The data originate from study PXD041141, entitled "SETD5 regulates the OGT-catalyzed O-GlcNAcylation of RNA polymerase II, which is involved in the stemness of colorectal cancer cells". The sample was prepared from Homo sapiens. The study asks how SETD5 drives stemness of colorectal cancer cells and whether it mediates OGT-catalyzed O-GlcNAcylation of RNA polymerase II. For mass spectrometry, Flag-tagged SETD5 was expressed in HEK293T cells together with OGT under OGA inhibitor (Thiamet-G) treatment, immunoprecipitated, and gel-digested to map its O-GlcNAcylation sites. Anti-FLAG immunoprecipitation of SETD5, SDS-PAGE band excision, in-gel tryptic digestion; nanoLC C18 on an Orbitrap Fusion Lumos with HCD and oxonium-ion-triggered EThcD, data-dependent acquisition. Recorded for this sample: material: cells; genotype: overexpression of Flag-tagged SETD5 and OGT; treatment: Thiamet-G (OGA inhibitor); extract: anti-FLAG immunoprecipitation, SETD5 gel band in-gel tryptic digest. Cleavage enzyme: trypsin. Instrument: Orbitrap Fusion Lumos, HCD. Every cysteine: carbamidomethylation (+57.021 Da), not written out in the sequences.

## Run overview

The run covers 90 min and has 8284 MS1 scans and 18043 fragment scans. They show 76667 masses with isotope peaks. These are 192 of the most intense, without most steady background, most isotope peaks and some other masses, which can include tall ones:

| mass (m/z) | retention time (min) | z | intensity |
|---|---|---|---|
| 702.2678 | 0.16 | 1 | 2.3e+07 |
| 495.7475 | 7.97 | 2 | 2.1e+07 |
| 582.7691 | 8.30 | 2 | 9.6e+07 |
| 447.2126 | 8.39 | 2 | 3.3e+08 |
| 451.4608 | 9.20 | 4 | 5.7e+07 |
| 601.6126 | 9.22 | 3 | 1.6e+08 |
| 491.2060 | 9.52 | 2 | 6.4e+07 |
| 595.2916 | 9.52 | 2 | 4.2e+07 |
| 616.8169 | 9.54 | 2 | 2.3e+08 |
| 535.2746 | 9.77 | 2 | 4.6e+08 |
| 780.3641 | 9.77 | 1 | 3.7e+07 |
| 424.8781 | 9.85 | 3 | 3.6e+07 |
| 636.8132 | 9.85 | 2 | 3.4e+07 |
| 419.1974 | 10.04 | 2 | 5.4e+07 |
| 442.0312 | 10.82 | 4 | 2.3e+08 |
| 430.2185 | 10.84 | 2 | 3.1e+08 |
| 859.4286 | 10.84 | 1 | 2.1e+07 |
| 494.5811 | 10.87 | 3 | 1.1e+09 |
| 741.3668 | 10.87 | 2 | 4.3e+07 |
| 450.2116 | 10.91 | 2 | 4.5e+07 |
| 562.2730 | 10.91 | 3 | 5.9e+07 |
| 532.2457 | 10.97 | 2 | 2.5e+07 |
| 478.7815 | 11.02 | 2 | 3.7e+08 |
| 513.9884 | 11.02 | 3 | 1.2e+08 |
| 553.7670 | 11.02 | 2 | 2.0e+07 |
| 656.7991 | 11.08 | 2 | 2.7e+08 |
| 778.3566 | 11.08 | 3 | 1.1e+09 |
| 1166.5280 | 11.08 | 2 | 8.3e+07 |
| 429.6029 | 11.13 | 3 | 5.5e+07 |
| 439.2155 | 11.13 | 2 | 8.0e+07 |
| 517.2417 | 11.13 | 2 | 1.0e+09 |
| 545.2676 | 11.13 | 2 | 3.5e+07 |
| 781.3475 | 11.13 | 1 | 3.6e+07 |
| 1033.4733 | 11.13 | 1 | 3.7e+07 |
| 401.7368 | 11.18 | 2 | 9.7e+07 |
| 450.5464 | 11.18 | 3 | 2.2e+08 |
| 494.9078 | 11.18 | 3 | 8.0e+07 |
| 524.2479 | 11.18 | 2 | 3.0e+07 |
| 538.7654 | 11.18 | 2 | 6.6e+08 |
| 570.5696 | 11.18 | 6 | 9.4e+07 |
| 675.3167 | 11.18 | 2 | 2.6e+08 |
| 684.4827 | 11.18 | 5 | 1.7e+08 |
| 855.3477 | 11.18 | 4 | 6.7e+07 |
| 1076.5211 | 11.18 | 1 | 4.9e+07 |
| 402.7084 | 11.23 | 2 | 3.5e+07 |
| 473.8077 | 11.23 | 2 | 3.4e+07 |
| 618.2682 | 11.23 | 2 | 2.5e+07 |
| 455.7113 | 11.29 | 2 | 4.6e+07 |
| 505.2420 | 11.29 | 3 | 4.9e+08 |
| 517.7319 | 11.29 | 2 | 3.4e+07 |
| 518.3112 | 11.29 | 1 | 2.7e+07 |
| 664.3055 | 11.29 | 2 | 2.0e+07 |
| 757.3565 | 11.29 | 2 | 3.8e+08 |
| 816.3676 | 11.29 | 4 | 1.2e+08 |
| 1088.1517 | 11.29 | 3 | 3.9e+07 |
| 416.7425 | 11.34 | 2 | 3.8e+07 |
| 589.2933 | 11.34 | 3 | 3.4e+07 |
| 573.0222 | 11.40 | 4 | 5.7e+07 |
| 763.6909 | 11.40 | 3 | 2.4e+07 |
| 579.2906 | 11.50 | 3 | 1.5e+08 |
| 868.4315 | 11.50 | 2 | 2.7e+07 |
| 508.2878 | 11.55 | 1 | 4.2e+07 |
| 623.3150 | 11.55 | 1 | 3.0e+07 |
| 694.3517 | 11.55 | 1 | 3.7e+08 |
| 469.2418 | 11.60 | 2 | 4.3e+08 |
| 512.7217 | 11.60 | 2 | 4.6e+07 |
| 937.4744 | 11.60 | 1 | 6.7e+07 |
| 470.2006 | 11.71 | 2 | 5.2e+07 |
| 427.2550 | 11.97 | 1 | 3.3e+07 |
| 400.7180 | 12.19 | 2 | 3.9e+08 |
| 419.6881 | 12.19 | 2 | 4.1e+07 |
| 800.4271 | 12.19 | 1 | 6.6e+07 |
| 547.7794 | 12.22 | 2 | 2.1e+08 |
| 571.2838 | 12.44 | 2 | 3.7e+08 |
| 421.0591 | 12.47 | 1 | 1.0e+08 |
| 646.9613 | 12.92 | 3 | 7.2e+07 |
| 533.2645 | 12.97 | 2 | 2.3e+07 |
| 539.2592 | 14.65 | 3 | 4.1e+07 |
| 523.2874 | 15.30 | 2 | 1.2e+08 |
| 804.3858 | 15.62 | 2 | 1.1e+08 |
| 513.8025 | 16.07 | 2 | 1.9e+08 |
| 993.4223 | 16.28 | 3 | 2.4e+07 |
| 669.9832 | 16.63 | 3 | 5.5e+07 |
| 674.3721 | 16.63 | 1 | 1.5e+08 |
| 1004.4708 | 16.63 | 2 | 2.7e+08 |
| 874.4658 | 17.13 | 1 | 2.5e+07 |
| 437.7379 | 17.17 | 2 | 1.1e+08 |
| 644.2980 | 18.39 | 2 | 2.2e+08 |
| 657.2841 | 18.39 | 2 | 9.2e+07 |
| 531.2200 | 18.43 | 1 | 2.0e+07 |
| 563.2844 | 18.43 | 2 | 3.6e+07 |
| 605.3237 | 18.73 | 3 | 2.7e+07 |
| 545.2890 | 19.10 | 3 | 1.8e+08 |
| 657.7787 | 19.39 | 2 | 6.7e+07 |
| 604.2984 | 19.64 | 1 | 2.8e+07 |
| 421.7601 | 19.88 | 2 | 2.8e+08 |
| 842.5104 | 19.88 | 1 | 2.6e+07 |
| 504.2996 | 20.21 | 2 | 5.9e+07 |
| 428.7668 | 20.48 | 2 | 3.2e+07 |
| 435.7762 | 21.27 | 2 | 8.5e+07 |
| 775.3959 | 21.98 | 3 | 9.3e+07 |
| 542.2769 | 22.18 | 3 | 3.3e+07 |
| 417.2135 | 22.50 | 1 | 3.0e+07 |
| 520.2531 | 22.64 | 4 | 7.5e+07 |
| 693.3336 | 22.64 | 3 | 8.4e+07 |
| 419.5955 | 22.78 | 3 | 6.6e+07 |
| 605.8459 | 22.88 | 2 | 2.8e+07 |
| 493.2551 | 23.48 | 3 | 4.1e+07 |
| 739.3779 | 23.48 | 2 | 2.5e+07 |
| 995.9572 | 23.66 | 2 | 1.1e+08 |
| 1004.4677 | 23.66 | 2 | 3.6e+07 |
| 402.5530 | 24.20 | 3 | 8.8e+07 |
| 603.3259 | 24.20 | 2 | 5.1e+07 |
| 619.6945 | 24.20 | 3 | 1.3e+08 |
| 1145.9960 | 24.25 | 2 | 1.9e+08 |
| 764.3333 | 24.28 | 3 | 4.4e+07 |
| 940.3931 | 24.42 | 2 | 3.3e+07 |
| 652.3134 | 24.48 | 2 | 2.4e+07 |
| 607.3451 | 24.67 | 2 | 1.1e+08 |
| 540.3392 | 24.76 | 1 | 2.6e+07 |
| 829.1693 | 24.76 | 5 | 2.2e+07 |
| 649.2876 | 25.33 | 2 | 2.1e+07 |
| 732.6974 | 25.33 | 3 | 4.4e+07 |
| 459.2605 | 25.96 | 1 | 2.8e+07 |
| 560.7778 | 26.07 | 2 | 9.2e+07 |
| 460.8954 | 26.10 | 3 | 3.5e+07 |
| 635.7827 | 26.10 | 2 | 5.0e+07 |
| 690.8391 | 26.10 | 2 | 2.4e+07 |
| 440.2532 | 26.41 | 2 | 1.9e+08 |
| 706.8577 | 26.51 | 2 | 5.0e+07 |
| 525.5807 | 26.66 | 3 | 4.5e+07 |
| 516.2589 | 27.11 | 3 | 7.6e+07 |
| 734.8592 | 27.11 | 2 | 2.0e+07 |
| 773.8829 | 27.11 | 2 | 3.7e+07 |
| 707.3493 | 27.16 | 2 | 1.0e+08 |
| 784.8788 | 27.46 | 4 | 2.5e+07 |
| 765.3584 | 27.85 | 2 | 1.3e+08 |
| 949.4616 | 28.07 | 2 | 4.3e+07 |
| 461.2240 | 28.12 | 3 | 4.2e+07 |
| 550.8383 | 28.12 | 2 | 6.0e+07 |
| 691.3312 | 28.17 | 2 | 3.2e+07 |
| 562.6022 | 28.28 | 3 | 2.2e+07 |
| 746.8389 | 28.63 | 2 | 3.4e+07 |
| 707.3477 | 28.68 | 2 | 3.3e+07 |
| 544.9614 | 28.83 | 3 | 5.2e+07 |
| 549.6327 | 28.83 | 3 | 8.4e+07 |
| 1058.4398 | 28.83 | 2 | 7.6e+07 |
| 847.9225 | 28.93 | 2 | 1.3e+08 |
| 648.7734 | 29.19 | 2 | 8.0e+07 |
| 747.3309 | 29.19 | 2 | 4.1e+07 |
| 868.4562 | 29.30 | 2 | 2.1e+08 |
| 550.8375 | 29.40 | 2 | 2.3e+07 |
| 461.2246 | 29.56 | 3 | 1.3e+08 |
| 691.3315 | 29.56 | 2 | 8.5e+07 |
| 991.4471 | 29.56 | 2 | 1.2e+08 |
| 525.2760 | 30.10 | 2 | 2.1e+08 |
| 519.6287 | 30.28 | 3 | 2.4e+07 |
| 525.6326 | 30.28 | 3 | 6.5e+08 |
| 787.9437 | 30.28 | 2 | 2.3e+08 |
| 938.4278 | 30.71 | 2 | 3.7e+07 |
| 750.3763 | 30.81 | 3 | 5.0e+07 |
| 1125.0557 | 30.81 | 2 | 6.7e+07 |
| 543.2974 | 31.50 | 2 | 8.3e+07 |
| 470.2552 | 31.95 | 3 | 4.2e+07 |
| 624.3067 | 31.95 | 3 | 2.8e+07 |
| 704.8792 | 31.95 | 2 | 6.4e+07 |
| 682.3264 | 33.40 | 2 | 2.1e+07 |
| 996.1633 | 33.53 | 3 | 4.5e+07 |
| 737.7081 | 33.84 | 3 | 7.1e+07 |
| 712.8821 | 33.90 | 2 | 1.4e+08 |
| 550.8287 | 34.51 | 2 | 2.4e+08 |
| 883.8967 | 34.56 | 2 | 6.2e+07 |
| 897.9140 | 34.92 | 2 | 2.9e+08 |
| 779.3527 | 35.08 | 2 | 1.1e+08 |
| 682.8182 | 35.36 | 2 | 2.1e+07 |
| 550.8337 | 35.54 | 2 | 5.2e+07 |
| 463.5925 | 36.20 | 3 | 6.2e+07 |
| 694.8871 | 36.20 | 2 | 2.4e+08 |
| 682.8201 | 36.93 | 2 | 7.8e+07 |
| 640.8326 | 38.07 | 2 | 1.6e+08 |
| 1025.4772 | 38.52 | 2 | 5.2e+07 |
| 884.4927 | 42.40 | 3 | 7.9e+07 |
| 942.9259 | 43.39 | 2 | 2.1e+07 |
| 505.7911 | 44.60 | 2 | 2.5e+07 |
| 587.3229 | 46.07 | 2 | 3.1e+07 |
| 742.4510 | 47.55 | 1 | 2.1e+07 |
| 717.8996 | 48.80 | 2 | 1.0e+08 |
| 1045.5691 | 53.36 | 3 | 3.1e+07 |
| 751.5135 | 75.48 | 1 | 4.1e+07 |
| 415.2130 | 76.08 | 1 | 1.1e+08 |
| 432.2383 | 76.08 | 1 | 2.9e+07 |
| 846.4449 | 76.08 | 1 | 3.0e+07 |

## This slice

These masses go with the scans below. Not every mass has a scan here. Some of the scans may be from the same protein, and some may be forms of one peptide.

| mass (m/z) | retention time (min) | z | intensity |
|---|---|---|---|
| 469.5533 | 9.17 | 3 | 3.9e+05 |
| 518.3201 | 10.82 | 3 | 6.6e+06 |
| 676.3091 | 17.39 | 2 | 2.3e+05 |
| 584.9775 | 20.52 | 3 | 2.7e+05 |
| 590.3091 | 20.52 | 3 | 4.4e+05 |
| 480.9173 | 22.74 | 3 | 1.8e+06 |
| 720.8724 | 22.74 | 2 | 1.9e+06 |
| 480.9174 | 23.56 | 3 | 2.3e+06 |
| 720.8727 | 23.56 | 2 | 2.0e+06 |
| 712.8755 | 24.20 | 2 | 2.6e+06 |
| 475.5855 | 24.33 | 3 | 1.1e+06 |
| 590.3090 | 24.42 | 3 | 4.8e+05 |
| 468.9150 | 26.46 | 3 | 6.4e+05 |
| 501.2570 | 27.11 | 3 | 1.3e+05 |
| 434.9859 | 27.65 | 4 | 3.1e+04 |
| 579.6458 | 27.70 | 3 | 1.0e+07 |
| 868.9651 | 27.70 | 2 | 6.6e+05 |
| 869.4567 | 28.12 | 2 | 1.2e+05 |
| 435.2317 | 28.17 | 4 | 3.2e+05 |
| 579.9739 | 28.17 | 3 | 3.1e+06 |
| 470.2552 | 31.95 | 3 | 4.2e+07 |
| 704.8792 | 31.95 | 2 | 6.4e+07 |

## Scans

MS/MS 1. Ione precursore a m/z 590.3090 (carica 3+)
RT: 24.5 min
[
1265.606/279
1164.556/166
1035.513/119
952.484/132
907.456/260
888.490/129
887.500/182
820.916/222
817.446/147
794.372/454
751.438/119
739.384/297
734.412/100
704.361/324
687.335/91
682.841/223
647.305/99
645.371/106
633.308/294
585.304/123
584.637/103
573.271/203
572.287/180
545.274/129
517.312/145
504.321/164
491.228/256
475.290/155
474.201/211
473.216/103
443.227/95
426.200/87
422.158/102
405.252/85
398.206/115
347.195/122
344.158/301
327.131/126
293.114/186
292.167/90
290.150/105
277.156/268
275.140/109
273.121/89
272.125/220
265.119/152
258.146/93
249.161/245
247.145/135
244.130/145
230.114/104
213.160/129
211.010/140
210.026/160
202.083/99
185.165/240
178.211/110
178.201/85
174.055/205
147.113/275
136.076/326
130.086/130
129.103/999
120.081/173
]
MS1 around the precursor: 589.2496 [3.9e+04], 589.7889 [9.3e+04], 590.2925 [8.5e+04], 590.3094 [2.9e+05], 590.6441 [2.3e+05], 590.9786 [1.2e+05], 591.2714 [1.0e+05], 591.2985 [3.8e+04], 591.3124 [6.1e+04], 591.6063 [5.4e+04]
Marked peaks: y1 +K 147.113; y3 +AE 347.195; y4 +K 475.290; y6 +ND 704.361; y7 +L 817.446; y8 +W[Dioxidation] 1035.513; y9 +E 1164.556; y10 +T 1265.606; y10++ 633.308; y11++ +V 682.841; y12++ +L 739.384; y13++ +Y 820.916; b2 +KY 292.167; b3 +L 405.252; b4 +V 504.321; b6 +TE 734.412; b7 +W[Dioxidation] 952.484; y1-H2O 129.103; y1-NH3 130.086; y2-H2O 258.146; y6-NH3 687.335; b2-NH3 275.140; prec-NH3+++ 584.637; imm Y 136.076
Possible identities:
1) KYLVTEW[Dioxidation]LNDKAEK, 0.90

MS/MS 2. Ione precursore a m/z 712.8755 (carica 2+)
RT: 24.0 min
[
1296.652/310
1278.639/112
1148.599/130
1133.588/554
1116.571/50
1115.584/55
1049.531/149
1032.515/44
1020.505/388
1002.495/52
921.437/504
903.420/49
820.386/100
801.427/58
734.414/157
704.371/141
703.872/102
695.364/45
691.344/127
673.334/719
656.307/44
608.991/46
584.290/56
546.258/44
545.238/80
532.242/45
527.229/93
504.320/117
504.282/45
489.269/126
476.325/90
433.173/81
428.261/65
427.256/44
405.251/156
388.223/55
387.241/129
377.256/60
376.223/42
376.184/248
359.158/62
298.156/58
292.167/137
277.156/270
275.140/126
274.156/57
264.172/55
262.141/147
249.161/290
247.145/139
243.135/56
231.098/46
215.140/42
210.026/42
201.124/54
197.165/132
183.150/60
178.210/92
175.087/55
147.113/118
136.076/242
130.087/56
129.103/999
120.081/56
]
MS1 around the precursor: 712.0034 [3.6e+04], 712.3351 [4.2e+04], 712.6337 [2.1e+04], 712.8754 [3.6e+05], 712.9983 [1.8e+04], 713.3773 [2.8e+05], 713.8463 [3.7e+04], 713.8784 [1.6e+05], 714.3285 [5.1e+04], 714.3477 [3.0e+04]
Against scan 1, this peptide measures about 344.17 Da lighter. The peaks in common include scan 1's b2, b3, b4, b6 and y1. Moved by the same mass: scan 1's y8 to 691.344 (y5 here), y9 to 820.386 (y6 here), y10 to 921.437 (y7 here).
Marked peaks: y1 +K 147.113; y2 +D 262.141; y3 +N 376.184; y4 +L 489.269; y5 +W[Oxidation] 691.344; y6 +E 820.386; y7 +T 921.437; y8 +V 1020.505; y9 +L 1133.588; y10 +Y 1296.652; b2 +KY 292.167; b3 +L 405.251; b4 +V 504.320; b6 +TE 734.414; b10 1278.639; y1-H2O 129.103; y1-NH3 130.087; y3-NH3 359.158; y5-H2O 673.334; y7-H2O 903.420; y8-H2O 1002.495; y9-H2O 1115.584; y9-NH3 1116.571; b2-H2O 274.156; b2-NH3 275.140; b3-H2O 387.241; b3-NH3 388.223; a2 264.172; a3 377.256; a4 476.325; prec-H2O++ 703.872; prec-NH3++ 704.371; internal VT 201.124; internal TE 231.098; internal YL-CO 249.161; internal YL 277.156; internal YLV 376.223; internal TEW[Oxidation] 433.173; internal VTEW[Oxidation] 532.242; internal W[Oxidation]LND 545.238; internal TEW[Oxidation]L 546.258; imm Y 136.076
Possible identities:
1) KYLVTEW[Oxidation]LNDK, 0.90

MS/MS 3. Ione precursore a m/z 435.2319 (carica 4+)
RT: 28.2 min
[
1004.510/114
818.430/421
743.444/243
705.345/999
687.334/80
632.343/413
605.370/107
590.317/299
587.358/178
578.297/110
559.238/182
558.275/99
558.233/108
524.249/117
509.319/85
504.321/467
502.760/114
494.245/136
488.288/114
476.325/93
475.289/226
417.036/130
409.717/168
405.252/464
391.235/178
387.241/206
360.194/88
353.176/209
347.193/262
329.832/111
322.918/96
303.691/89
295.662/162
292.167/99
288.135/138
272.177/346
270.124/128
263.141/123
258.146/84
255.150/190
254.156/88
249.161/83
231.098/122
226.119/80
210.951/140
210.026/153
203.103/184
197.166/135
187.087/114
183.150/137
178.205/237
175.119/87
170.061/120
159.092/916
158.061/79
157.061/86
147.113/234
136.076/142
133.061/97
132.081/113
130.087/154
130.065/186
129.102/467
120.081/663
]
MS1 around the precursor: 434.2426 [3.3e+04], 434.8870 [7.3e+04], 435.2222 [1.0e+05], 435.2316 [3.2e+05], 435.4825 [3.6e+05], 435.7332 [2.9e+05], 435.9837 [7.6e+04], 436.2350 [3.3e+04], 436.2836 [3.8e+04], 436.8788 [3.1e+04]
Relative to scan 1, the neutral mass is about 31.01 Da lighter. The peaks in common include that scan's b2, b3, b4, y1, y3 and y4. Moved by the same mass: that scan's y8 to 1004.510.
Marked peaks: y1 +K 147.113; y3 +AE 347.193; y4 +K 475.289; y5 +D 590.317; y5++ 295.662; y6 +N[Deamidated] 705.345; y6++ 353.176; y7 +L 818.430; y7++ 409.717; y8 +W 1004.510; y8++ 502.760; b2 +KY 292.167; b3 +L 405.252; b4 +V 504.321; b5 +T 605.370; y1-H2O 129.102; y1-NH3 130.087; y2-H2O 258.146; y6-H2O 687.334; y8-NH3++ 494.245; y9-H2O++ 558.275; b3-H2O 387.241; b5-H2O 587.358; a4 476.325; internal TE-CO 203.103; internal TE 231.098; imm Y 136.076; imm W 159.092
Possible identities:
1) KYLVTEWLN[Deamidated]DKAEK, 0.99

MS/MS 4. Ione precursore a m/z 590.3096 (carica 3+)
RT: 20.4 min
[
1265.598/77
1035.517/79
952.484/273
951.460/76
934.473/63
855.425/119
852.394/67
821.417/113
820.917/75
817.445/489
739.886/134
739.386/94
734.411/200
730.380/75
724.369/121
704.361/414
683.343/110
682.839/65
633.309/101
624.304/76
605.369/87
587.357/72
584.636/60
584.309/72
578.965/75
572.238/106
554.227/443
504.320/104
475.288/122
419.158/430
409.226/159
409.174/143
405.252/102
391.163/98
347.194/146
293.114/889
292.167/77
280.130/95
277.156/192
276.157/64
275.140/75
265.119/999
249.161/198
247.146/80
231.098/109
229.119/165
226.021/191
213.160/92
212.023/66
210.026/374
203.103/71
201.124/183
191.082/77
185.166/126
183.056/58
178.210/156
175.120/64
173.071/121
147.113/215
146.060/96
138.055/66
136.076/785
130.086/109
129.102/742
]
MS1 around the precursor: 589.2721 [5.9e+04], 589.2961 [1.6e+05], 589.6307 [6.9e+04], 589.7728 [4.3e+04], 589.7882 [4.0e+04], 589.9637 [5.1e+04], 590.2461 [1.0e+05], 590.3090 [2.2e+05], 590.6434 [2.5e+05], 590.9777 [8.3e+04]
Same precursor as scan 1, but 4 min earlier. The peaks in common include scan 1's y6, y7, y8, y10, y10++, y11++, y12++ and y13++.
Marked peaks: y1 +K 147.113; y2 +E 276.157; y3 +A 347.194; y4 +K 475.288; y6 +ND 704.361; y7 +L 817.445; y7++ 409.226; y8 +W[Dioxidation] 1035.517; y10 +TE 1265.598; y10++ 633.309; y11++ +V 682.839; y12++ +L 739.386; y13++ +Y 820.917; b2 +KY 292.167; b3 +L 405.252; b4 +V 504.320; b5 +T 605.369; b6 +E 734.411; b7 +W[Dioxidation] 952.484; y1-H2O 129.102; y1-NH3 130.086; y10-H2O++ 624.304; y12-H2O++ 730.380; b2-NH3 275.140; b5-H2O 587.357; b7-H2O 934.473; prec-H2O+++ 584.309; prec-NH3+++ 584.636; imm Y 136.076; y12++ iso1 739.886; y13++ iso1 821.417
Possible identities:
1) KYLVTEW[Dioxidation]LNDKAEK, 0.90

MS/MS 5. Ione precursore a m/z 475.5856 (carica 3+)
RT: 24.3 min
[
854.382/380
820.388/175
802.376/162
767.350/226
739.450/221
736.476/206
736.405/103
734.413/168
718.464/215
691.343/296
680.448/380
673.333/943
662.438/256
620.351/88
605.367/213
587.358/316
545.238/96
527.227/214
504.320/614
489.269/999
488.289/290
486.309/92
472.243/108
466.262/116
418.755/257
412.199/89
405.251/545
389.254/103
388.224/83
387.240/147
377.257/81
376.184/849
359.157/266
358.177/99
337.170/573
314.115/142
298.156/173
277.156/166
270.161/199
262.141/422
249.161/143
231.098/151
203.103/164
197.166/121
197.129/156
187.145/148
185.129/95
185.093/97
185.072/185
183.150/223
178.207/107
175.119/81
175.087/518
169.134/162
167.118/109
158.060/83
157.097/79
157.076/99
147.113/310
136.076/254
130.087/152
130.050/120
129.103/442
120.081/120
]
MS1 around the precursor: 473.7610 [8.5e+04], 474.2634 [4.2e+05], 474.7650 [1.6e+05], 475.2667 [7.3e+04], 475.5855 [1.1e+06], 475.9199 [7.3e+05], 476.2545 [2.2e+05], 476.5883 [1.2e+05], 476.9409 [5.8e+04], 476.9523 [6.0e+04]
The same neutral mass as scan 2, at another charge and at about the same time. Recurring here: scan 2's b4, b6, y1, y2, y3, y4, y5 and y6.
Marked peaks: y1 +K 147.113; y2 +D 262.141; y3 +N 376.184; y4 +L 489.269; y5 +W[Oxidation] 691.343; y6 +E 820.388; b3 +KYL 405.251; b4 +V 504.320; b5 +T 605.367; b6 +E 734.413; y1-H2O 129.103; y1-NH3 130.087; y3-H2O 358.177; y3-NH3 359.157; y4-NH3 472.243; y5-H2O 673.333; y5-H2O++ 337.170; y6-H2O 802.376; b3-H2O 387.240; b3-NH3 388.224; b4-H2O 486.309; b5-H2O 587.358; a3 377.257; internal TE-CO 203.103; internal TE 231.098; internal YL-CO 249.161; internal YL 277.156; internal W[Oxidation]LND 545.238; imm Y 136.076
Possible identities:
1) KYLVTEW[Oxidation]LNDK, 0.90

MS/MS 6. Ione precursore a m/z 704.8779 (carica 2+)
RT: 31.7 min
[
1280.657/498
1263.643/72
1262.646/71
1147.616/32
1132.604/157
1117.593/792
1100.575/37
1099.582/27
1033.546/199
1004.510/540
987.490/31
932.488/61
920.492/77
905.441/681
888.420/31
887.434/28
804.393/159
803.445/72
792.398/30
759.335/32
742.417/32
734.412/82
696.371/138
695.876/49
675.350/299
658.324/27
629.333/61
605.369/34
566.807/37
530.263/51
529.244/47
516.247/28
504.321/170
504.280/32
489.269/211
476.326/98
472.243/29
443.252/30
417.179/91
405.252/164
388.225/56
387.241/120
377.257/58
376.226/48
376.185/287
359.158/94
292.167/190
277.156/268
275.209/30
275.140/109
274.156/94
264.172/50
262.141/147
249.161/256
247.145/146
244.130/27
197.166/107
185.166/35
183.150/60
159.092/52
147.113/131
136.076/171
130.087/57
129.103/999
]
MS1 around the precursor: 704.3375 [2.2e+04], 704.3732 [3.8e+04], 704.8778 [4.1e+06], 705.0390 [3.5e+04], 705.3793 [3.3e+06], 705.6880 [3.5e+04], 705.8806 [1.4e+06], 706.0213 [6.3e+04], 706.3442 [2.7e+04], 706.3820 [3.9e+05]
Relative to scan 5, this peptide measures about 15.99 Da lighter. The peaks in common include scan 5's b3, b4, b5, b6, y1, y2, y3 and y4. Shifted by that mass: scan 5's y5 to 675.350, y6 to 804.393.
Marked peaks: y1 +K 147.113; y2 +D 262.141; y3 +N 376.185; y4 +L 489.269; y5 +W 675.350; y6 +E 804.393; y7 +T 905.441; y8 +V 1004.510; y9 +L 1117.593; y10 +Y 1280.657; b2 +KY 292.167; b3 +L 405.252; b4 +V 504.321; b5 +T 605.369; b6 +E 734.412; b7 +W 920.492; b9 +LN 1147.616; b10 +D 1262.646; y1-H2O 129.103; y1-NH3 130.087; y2-H2O 244.130; y3-NH3 359.158; y4-NH3 472.243; y5-NH3 658.324; y7-H2O 887.434; y7-NH3 888.420; y8-NH3 987.490; y9-H2O 1099.582; y9-NH3 1100.575; y10-NH3 1263.643; b2-H2O 274.156; b2-NH3 275.140; b3-H2O 387.241; b3-NH3 388.225; a2 264.172; a3 377.257; a4 476.326; prec-H2O++ 695.876; prec-NH3++ 696.371; internal YL-CO 249.161; internal YL 277.156; internal YLV 376.226; internal TEW 417.179; internal LVTE 443.252; internal VTEW 516.247; internal WLND 529.244; internal TEWL 530.263; imm Y 136.076; imm W 159.092
Possible identities:
1) KYLVTEWLNDK, 0.99

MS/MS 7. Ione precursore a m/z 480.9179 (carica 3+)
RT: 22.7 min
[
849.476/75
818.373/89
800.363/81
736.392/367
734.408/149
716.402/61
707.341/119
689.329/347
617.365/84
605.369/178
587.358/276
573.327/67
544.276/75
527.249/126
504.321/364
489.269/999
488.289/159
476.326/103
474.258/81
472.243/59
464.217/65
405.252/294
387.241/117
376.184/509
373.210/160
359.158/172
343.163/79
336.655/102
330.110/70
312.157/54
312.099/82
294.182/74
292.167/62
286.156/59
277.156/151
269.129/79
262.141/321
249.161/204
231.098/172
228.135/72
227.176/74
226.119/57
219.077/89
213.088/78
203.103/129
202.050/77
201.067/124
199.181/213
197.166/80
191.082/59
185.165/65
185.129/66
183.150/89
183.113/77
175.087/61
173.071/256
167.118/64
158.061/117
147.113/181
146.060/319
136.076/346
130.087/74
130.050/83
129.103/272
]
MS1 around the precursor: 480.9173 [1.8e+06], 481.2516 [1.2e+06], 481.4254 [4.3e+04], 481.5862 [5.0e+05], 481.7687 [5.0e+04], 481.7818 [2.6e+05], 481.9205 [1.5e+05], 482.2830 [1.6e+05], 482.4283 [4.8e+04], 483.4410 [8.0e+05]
Against scan 6, the neutral mass is about 31.99 Da heavier. Recurring here: scan 6's b3, b4, b5, b6, y1, y2, y3 and y4. Moved by the same mass: scan 6's y5 to 707.341.
Marked peaks: y1 +K 147.113; y2 +D 262.141; y3 +N 376.184; y4 +L 489.269; y5 +W[Dioxidation] 707.341; b2 +KY 292.167; b3 +L 405.252; b4 +V 504.321; b5 +T 605.369; b6 +E 734.408; y1-H2O 129.103; y1-NH3 130.087; y3-NH3 359.158; y4-NH3 472.243; y5-H2O 689.329; y6-H2O 818.373; b3-H2O 387.241; b5-H2O 587.358; b5-H2O++ 294.182; b6-H2O 716.402; a4 476.326; internal TE-CO 203.103; internal TE-H2O 213.088; internal LN 228.135; internal TE 231.098; internal YL-CO 249.161; internal YL 277.156; internal LND 343.163; imm Y 136.076
Possible identities:
1) KYLVTEW[Dioxidation]LNDK, 0.90

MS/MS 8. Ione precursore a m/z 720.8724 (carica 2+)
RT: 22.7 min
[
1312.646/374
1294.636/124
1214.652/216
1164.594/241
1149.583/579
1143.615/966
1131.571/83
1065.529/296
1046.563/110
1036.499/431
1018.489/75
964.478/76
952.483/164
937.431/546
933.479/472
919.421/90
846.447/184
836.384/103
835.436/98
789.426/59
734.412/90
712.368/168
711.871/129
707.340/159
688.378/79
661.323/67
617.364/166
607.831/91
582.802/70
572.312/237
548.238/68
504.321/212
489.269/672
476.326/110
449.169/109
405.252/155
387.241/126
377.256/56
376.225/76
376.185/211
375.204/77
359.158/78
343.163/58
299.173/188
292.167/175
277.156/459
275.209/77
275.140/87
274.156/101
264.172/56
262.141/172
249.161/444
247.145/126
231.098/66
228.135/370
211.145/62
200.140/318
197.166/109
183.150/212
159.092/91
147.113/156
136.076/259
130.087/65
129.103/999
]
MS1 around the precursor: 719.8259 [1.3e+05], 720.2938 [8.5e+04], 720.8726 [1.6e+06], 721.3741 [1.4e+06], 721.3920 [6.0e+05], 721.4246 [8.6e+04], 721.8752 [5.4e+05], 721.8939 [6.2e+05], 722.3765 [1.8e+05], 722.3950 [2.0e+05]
Same neutral mass as scan 7, at another charge and at about the same time. The peaks in common include that scan's b3, b4, b6, y1, y2, y3, y4 and y5.
Marked peaks: y1 +K 147.113; y2 +D 262.141; y3 +N 376.185; y4 +L 489.269; y5 +W[Dioxidation] 707.340; y6 +E 836.384; y7 +T 937.431; y8 +V 1036.499; y9 +L 1149.583; y10 +Y 1312.646; b2 +KY 292.167; b3 +L 405.252; b4 +V 504.321; b6 +TE 734.412; b7 +W[Dioxidation] 952.483; b10 +LND 1294.636; y1-H2O 129.103; y1-NH3 130.087; y3-NH3 359.158; y7-H2O 919.421; y8-H2O 1018.489; y9-H2O 1131.571; b2-H2O 274.156; b2-NH3 275.140; b3-H2O 387.241; a2 264.172; a3 377.256; a4 476.326; prec-H2O++ 711.871; prec-NH3++ 712.368; internal LN-CO 200.140; internal LN 228.135; internal TE 231.098; internal YL-CO 249.161; internal YL 277.156; internal LND 343.163; internal YLV 376.225; internal TEW[Dioxidation] 449.169; internal VTEW[Dioxidation] 548.238; imm Y 136.076; imm W 159.092
Possible identities:
1) KYLVTEW[Dioxidation]LNDK, 0.90

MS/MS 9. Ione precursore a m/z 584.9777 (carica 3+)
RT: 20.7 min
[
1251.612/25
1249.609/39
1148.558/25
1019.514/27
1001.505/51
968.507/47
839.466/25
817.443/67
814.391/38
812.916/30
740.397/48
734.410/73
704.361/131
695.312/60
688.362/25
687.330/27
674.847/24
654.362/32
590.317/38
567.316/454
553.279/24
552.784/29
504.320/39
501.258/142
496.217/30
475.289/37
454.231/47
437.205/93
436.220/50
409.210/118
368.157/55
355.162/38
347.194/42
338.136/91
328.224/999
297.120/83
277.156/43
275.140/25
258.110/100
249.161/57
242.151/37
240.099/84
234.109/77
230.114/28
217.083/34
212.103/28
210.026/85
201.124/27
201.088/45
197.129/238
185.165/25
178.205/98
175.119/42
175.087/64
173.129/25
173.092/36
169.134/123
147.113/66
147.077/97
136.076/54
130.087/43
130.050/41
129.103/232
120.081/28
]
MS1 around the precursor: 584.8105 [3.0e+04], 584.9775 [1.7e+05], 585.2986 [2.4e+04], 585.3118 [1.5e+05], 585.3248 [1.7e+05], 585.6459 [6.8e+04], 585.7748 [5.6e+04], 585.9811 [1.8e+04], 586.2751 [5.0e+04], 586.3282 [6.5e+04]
Against scan 2, the neutral mass is about 328.17 Da heavier. Recurring here: that scan's b4, b6 and y1. Shifted by that mass: scan 2's y2 to 590.317 (y5 here), y3 to 704.361 (y6 here), y4 to 817.443 (y7 here), y5 to 1019.514 (y8 here), y6 to 1148.558 (y9 here).
Marked peaks: y1 +K 147.113; y3 +AE 347.194; y4 +K 475.289; y5 +D 590.317; y6 +N 704.361; y7 +L 817.443; y8 +W[Oxidation] 1019.514; y9 +E 1148.558; y10 +T 1249.609; y11++ +V 674.847; y13++ +YL 812.916; b4 504.320; b6 +TE 734.410; y1-H2O 129.103; y1-NH3 130.087; y6-NH3 687.330; y8-H2O 1001.505; y8-H2O++ 501.258; b2-NH3 275.140; imm Y 136.076
Possible identities:
1) KYLVTEW[Oxidation]LNDKAEK, 0.90

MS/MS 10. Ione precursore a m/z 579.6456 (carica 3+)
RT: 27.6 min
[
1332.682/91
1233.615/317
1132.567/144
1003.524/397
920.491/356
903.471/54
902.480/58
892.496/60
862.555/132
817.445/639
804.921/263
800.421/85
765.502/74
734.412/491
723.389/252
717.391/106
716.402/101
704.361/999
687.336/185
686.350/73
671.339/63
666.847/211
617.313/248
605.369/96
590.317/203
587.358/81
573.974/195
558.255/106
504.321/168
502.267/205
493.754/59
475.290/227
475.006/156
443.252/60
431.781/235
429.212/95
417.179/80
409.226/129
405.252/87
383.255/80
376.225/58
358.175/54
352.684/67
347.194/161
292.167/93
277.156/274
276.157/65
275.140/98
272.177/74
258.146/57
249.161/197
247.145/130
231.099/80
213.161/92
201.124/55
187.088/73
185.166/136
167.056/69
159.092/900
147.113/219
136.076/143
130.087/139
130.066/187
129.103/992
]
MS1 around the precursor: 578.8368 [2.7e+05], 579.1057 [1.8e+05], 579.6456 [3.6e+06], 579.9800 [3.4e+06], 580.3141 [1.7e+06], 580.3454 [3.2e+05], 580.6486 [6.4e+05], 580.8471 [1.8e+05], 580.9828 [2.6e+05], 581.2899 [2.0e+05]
Against scan 3, the neutral mass is about 0.98 Da lighter. Recurring here: scan 3's b2, b3, b4, b5, y1, y3, y4 and y5. Moved by the same mass, divided by the ion's charge: scan 3's y6 to 704.361, y6++ to 352.684, y7 to 817.445, y7++ to 409.226, y8 to 1003.524.
Marked peaks: y1 +K 147.113; y2 +E 276.157; y3 +A 347.194; y4 +K 475.290; y5 +D 590.317; y6 +N 704.361; y6++ 352.684; y7 +L 817.445; y7++ 409.226; y8 +W 1003.524; y8++ 502.267; y9 +E 1132.567; y10 +T 1233.615; y10++ 617.313; y11 +V 1332.682; y11++ 666.847; y12++ +L 723.389; y13++ +Y 804.921; b2 +KY 292.167; b3 +L 405.252; b4 +V 504.321; b5 +T 605.369; b6 +E 734.412; b7 +W 920.491; y1-H2O 129.103; y1-NH3 130.087; y2-H2O 258.146; y6-H2O 686.350; y6-NH3 687.336; y7-NH3 800.421; y8-NH3++ 493.754; b2-NH3 275.140; b5-H2O 587.358; b6-H2O 716.402; b6-NH3 717.391; b7-H2O 902.480; b7-NH3 903.471; a7 892.496; prec-NH3+++ 573.974; internal LV-CO 185.166; internal VT 201.124; internal LV 213.161; internal TE 231.099; internal YL-CO 249.161; internal YL 277.156; internal NDK 358.175; internal YLV 376.225; internal TEW 417.179; internal EWL 429.212; internal LVTE 443.252; imm Y 136.076; imm W 159.092
Possible identities:
1) KYLVTEWLNDKAEK, 0.99

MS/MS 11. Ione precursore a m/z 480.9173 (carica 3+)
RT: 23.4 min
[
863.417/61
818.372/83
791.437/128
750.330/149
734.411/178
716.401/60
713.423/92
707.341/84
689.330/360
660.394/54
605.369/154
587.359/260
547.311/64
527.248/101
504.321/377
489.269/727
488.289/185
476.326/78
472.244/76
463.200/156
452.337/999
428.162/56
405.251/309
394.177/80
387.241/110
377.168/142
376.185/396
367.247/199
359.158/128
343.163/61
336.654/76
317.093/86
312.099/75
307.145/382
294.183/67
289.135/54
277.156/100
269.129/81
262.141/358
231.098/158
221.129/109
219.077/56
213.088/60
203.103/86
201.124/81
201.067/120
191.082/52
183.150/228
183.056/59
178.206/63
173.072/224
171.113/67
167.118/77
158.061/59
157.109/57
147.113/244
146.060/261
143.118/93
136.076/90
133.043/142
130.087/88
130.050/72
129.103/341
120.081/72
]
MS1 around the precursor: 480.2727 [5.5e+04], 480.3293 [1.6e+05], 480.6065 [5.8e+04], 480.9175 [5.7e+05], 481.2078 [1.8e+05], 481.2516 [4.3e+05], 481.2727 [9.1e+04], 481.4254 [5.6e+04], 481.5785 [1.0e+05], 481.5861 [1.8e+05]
The same neutral mass as scan 8, in a different charge state. Recurring here: that scan's b3, b4, b6, y1, y2, y3, y4 and y5.
Marked peaks: y1 +K 147.113; y2 +D 262.141; y3 +N 376.185; y4 +L 489.269; y5 +W[Dioxidation] 707.341; b3 +KYL 405.251; b4 +V 504.321; b5 +T 605.369; b6 +E 734.411; y1-H2O 129.103; y1-NH3 130.087; y3-NH3 359.158; y4-NH3 472.244; y5-H2O 689.330; y6-H2O 818.372; b3-H2O 387.241; b5-H2O 587.359; b5-H2O++ 294.183; b6-H2O 716.401; a4 476.326; internal VT 201.124; internal TE-CO 203.103; internal TE-H2O 213.088; internal TE 231.098; internal YL 277.156; internal LND 343.163; imm Y 136.076
Possible identities:
1) KYLVTEW[Dioxidation]LNDK, 0.90

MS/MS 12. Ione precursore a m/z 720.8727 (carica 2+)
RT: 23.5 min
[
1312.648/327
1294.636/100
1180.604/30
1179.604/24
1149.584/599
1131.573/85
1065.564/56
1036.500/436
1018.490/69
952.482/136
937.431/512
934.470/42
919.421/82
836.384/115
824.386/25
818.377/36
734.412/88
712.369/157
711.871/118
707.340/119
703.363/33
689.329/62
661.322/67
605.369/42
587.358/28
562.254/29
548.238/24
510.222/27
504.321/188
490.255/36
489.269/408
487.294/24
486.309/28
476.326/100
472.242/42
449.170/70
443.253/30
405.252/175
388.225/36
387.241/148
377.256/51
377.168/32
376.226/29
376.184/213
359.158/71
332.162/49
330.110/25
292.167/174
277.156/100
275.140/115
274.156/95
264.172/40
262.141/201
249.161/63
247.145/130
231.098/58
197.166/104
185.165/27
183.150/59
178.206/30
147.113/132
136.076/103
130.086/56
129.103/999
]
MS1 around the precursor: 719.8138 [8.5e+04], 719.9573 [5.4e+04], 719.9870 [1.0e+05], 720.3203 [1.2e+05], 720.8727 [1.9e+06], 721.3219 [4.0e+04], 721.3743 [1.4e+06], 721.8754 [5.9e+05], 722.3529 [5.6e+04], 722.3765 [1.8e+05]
The same precursor as scan 8. The peaks in common include scan 8's y3, y4, y5, y6, y7, y8, y9 and y10.
Marked peaks: y1 +K 147.113; y2 +D 262.141; y3 +N 376.184; y4 +L 489.269; y5 +W[Dioxidation] 707.340; y6 +E 836.384; y7 +T 937.431; y8 +V 1036.500; y9 +L 1149.584; y10 +Y 1312.648; b2 +KY 292.167; b3 +L 405.252; b4 +V 504.321; b5 +T 605.369; b6 +E 734.412; b7 +W[Dioxidation] 952.482; b8 +L 1065.564; b9 +N 1179.604; b10 +D 1294.636; y1-H2O 129.103; y1-NH3 130.086; y3-NH3 359.158; y4-NH3 472.242; y5-H2O 689.329; y6-H2O 818.377; y7-H2O 919.421; y8-H2O 1018.490; y9-H2O 1131.573; b2-H2O 274.156; b2-NH3 275.140; b3-H2O 387.241; b3-NH3 388.225; b4-H2O 486.309; b4-NH3 487.294; b5-H2O 587.358; b7-H2O 934.470; a2 264.172; a3 377.256; a4 476.326; prec-H2O++ 711.871; prec-NH3++ 712.369; internal TE 231.098; internal YL-CO 249.161; internal YL 277.156; internal W[Dioxidation]L 332.162; internal YLV 376.226; internal LVTE 443.253; internal TEW[Dioxidation] 449.170; internal VTEW[Dioxidation] 548.238; internal TEW[Dioxidation]L 562.254; imm Y 136.076; b9 iso1 1180.604
Possible identities:
1) KYLVTEW[Dioxidation]LNDK, 0.90

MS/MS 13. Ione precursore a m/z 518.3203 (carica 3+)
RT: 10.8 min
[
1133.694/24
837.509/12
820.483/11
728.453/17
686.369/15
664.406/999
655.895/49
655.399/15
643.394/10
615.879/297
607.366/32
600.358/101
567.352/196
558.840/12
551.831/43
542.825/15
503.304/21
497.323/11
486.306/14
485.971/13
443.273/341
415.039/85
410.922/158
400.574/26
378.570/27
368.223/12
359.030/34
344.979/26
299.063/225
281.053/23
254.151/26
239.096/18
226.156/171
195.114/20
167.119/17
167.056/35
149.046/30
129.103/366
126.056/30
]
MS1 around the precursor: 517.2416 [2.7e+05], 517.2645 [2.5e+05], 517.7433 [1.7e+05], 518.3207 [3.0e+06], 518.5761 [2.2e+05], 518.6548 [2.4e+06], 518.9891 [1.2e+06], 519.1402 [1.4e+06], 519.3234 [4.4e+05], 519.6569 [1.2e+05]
Marked peaks: y4 497.323; y7 +PSR 837.509; y10 +PAK 1133.694; y10++ 567.352; y11++ +P 615.879; y11+++ 410.922; y12++ +P 664.406; y12+++ 443.273; y13++ +K 728.453; y13+++ 485.971; b2 +PK 226.156; b12++ 655.399; y1-H2O 129.103; y7-NH3 820.483; y10-NH3++ 558.840; y11-NH3++ 607.366; y12-NH3++ 655.895; internal PP-CO 167.119; internal PP 195.114; y13+++ iso1 486.306
Possible identities:
1) PKPPPAKPSRPRPK, 0.99

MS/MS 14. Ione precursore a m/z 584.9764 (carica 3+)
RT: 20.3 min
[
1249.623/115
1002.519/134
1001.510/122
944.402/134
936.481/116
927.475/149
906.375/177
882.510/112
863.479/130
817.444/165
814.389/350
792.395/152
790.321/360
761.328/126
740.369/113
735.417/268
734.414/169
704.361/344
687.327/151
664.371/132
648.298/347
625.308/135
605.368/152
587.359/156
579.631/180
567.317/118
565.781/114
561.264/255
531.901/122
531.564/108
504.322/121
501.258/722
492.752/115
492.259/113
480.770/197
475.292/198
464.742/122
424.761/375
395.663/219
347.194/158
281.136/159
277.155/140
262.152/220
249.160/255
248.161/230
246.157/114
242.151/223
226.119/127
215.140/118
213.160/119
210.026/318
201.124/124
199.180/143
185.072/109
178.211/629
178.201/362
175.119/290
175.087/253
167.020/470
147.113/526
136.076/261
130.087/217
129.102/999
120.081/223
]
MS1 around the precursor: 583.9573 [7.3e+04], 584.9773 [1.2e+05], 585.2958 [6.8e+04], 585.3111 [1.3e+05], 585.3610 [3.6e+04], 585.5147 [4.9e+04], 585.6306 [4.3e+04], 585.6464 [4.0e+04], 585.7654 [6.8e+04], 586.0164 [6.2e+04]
The same precursor as scan 9 and at about the same time. Recurring here: scan 9's b4, b6, y1, y3, y4, y6, y7 and y10.
Marked peaks: y1 +K 147.113; y3 +AE 347.194; y4 +K 475.292; y6 +ND 704.361; y7 +L 817.444; y10 +TEW[Oxidation] 1249.623; y10++ 625.308; b4 504.322; b5 +T 605.368; b6 +E 734.414; b7 +W[Oxidation] 936.481; y1-H2O 129.102; y1-NH3 130.087; y6-NH3 687.327; y8-H2O 1001.510; y8-H2O++ 501.258; y9-H2O++ 565.781; b5-H2O 587.359; imm Y 136.076; y8-H2O iso1 1002.519
Possible identities:
1) KYLVTEW[Oxidation]LNDKAEK, 0.90

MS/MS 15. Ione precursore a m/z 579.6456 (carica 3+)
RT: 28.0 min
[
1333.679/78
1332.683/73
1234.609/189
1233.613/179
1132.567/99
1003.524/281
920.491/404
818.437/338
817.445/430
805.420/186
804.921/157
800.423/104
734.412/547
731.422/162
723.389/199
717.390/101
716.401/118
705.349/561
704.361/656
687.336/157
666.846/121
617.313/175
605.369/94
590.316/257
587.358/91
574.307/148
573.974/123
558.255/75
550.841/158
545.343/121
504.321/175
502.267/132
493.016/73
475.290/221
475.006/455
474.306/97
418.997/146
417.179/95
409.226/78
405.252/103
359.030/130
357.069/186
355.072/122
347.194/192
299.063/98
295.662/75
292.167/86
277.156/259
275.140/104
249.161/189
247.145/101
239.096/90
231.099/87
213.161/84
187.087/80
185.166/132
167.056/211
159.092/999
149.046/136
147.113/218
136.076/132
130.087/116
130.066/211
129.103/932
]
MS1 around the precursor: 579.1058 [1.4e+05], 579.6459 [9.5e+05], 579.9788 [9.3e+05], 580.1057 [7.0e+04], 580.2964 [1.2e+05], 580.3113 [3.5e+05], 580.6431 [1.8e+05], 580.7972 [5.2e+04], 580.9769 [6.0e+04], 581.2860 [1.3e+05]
The same precursor as scan 10 and at about the same time. Recurring here: scan 10's y8++, y9, y10, y10++, y11, y11++, y12++ and y13++.
Marked peaks: y1 +K 147.113; y3 +AE 347.194; y4 +K 475.290; y5 +D 590.316; y5++ 295.662; y6 +N 704.361; y7 +L 817.445; y7++ 409.226; y8 +W 1003.524; y8++ 502.267; y9 +E 1132.567; y10 +T 1233.613; y10++ 617.313; y11 +V 1332.683; y11++ 666.846; y12++ +L 723.389; y13++ +Y 804.921; b2 +KY 292.167; b3 +L 405.252; b4 +V 504.321; b5 +T 605.369; b6 +E 734.412; b7 +W 920.491; y1-H2O 129.103; y1-NH3 130.087; y6-NH3 687.336; y7-NH3 800.423; b2-NH3 275.140; b5-H2O 587.358; b6-H2O 716.401; b6-NH3 717.390; prec-NH3+++ 573.974; internal LV-CO 185.166; internal LV 213.161; internal TE 231.099; internal YL-CO 249.161; internal YL 277.156; internal TEW 417.179; imm Y 136.076; imm W 159.092; prec-NH3+++ iso1 574.307; y13++ iso1 805.420; y10 iso1 1234.609; y11 iso1 1333.679
Possible identities:
1) KYLVTEWLNDKAEK, 0.99

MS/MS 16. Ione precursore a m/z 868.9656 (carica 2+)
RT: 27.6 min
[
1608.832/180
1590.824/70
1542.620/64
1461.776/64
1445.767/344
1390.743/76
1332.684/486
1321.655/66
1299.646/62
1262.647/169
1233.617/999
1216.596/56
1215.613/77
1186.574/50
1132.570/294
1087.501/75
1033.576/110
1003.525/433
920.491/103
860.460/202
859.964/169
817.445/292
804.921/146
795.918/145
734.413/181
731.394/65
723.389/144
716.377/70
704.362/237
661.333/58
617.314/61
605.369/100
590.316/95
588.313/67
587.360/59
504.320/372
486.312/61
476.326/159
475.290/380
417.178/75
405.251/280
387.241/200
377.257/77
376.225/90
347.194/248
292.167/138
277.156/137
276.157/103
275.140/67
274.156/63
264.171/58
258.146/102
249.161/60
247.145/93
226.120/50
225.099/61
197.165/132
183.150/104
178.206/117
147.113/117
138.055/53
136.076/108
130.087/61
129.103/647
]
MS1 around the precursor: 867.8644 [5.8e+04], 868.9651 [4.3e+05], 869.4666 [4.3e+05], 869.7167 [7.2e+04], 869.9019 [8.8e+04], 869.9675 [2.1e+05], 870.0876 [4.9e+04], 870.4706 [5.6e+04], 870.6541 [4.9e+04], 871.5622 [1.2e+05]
The same neutral mass as scan 10, in a different charge state and at about the same time. Recurring here: scan 10's y7, y8, y9, y10, y10++, y11, y12++ and y13++.
Marked peaks: y1 +K 147.113; y2 +E 276.157; y3 +A 347.194; y4 +K 475.290; y5 +D 590.316; y6 +N 704.362; y7 +L 817.445; y8 +W 1003.525; y9 +E 1132.570; y10 +T 1233.617; y10++ 617.314; y11 +V 1332.684; y12 +L 1445.767; y12++ 723.389; y13 +Y 1608.832; y13++ 804.921; b2 +KY 292.167; b3 +L 405.251; b4 +V 504.320; b5 +T 605.369; b6 +E 734.413; b7 +W 920.491; b8 +L 1033.576; b10 +ND 1262.647; b11 +K 1390.743; b12 +A 1461.776; b12++ 731.394; b13 +E 1590.824; b13++ 795.918; y1-H2O 129.103; y1-NH3 130.087; y2-H2O 258.146; y10-H2O 1215.613; y10-NH3 1216.596; b2-H2O 274.156; b2-NH3 275.140; b3-H2O 387.241; b4-H2O 486.312; b5-H2O 587.360; a2 264.171; a3 377.257; a4 476.326; prec-H2O++ 859.964; prec-NH3++ 860.460; internal YL-CO 249.161; internal YL 277.156; internal YLV 376.225; internal TEW 417.178; imm Y 136.076
Possible identities:
1) KYLVTEWLNDKAEK, 0.99

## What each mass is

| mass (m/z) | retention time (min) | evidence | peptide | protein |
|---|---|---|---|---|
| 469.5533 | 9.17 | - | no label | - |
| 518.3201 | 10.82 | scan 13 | PKPPPAKPSRPRPK | SETD5 |
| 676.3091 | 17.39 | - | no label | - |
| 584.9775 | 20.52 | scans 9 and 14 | KYLVTEW[Oxidation]LNDKAEK | SETD5 |
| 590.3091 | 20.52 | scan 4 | KYLVTEW[Dioxidation]LNDKAEK | SETD5 |
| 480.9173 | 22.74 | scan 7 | KYLVTEW[Dioxidation]LNDK | SETD5 |
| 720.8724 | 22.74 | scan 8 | KYLVTEW[Dioxidation]LNDK | SETD5 |
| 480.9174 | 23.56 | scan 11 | KYLVTEW[Dioxidation]LNDK | SETD5 |
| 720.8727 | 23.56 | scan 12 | KYLVTEW[Dioxidation]LNDK | SETD5 |
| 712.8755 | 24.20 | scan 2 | KYLVTEW[Oxidation]LNDK | SETD5 |
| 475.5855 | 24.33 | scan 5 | KYLVTEW[Oxidation]LNDK | SETD5 |
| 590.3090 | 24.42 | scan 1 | KYLVTEW[Dioxidation]LNDKAEK | SETD5 |
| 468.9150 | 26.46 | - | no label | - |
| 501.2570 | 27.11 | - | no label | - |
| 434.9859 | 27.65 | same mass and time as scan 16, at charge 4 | KYLVTEWLNDKAEK | SETD5 |
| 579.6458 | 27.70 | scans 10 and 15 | KYLVTEWLNDKAEK | SETD5 |
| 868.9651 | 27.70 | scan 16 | KYLVTEWLNDKAEK | SETD5 |
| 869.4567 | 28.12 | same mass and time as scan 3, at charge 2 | KYLVTEWLN[Deamidated]DKAEK | SETD5 |
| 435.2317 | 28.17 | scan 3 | KYLVTEWLN[Deamidated]DKAEK | SETD5 |
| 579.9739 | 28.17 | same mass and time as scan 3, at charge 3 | KYLVTEWLN[Deamidated]DKAEK | SETD5 |
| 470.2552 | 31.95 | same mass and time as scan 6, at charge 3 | KYLVTEWLNDK | SETD5 |
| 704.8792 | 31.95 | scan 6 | KYLVTEWLNDK | SETD5 |

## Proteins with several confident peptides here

- Scans 1, 2, 3, 4, 5, 6, 7, 8, 9, 10, 11, 12, 13, 14, 15 and 16: 3 peptides of Histone-lysine N-methyltransferase SETD5 (SETD5, Q9C0A6). These scans cover residues 603-616 and 701-714 of its 1442 residues.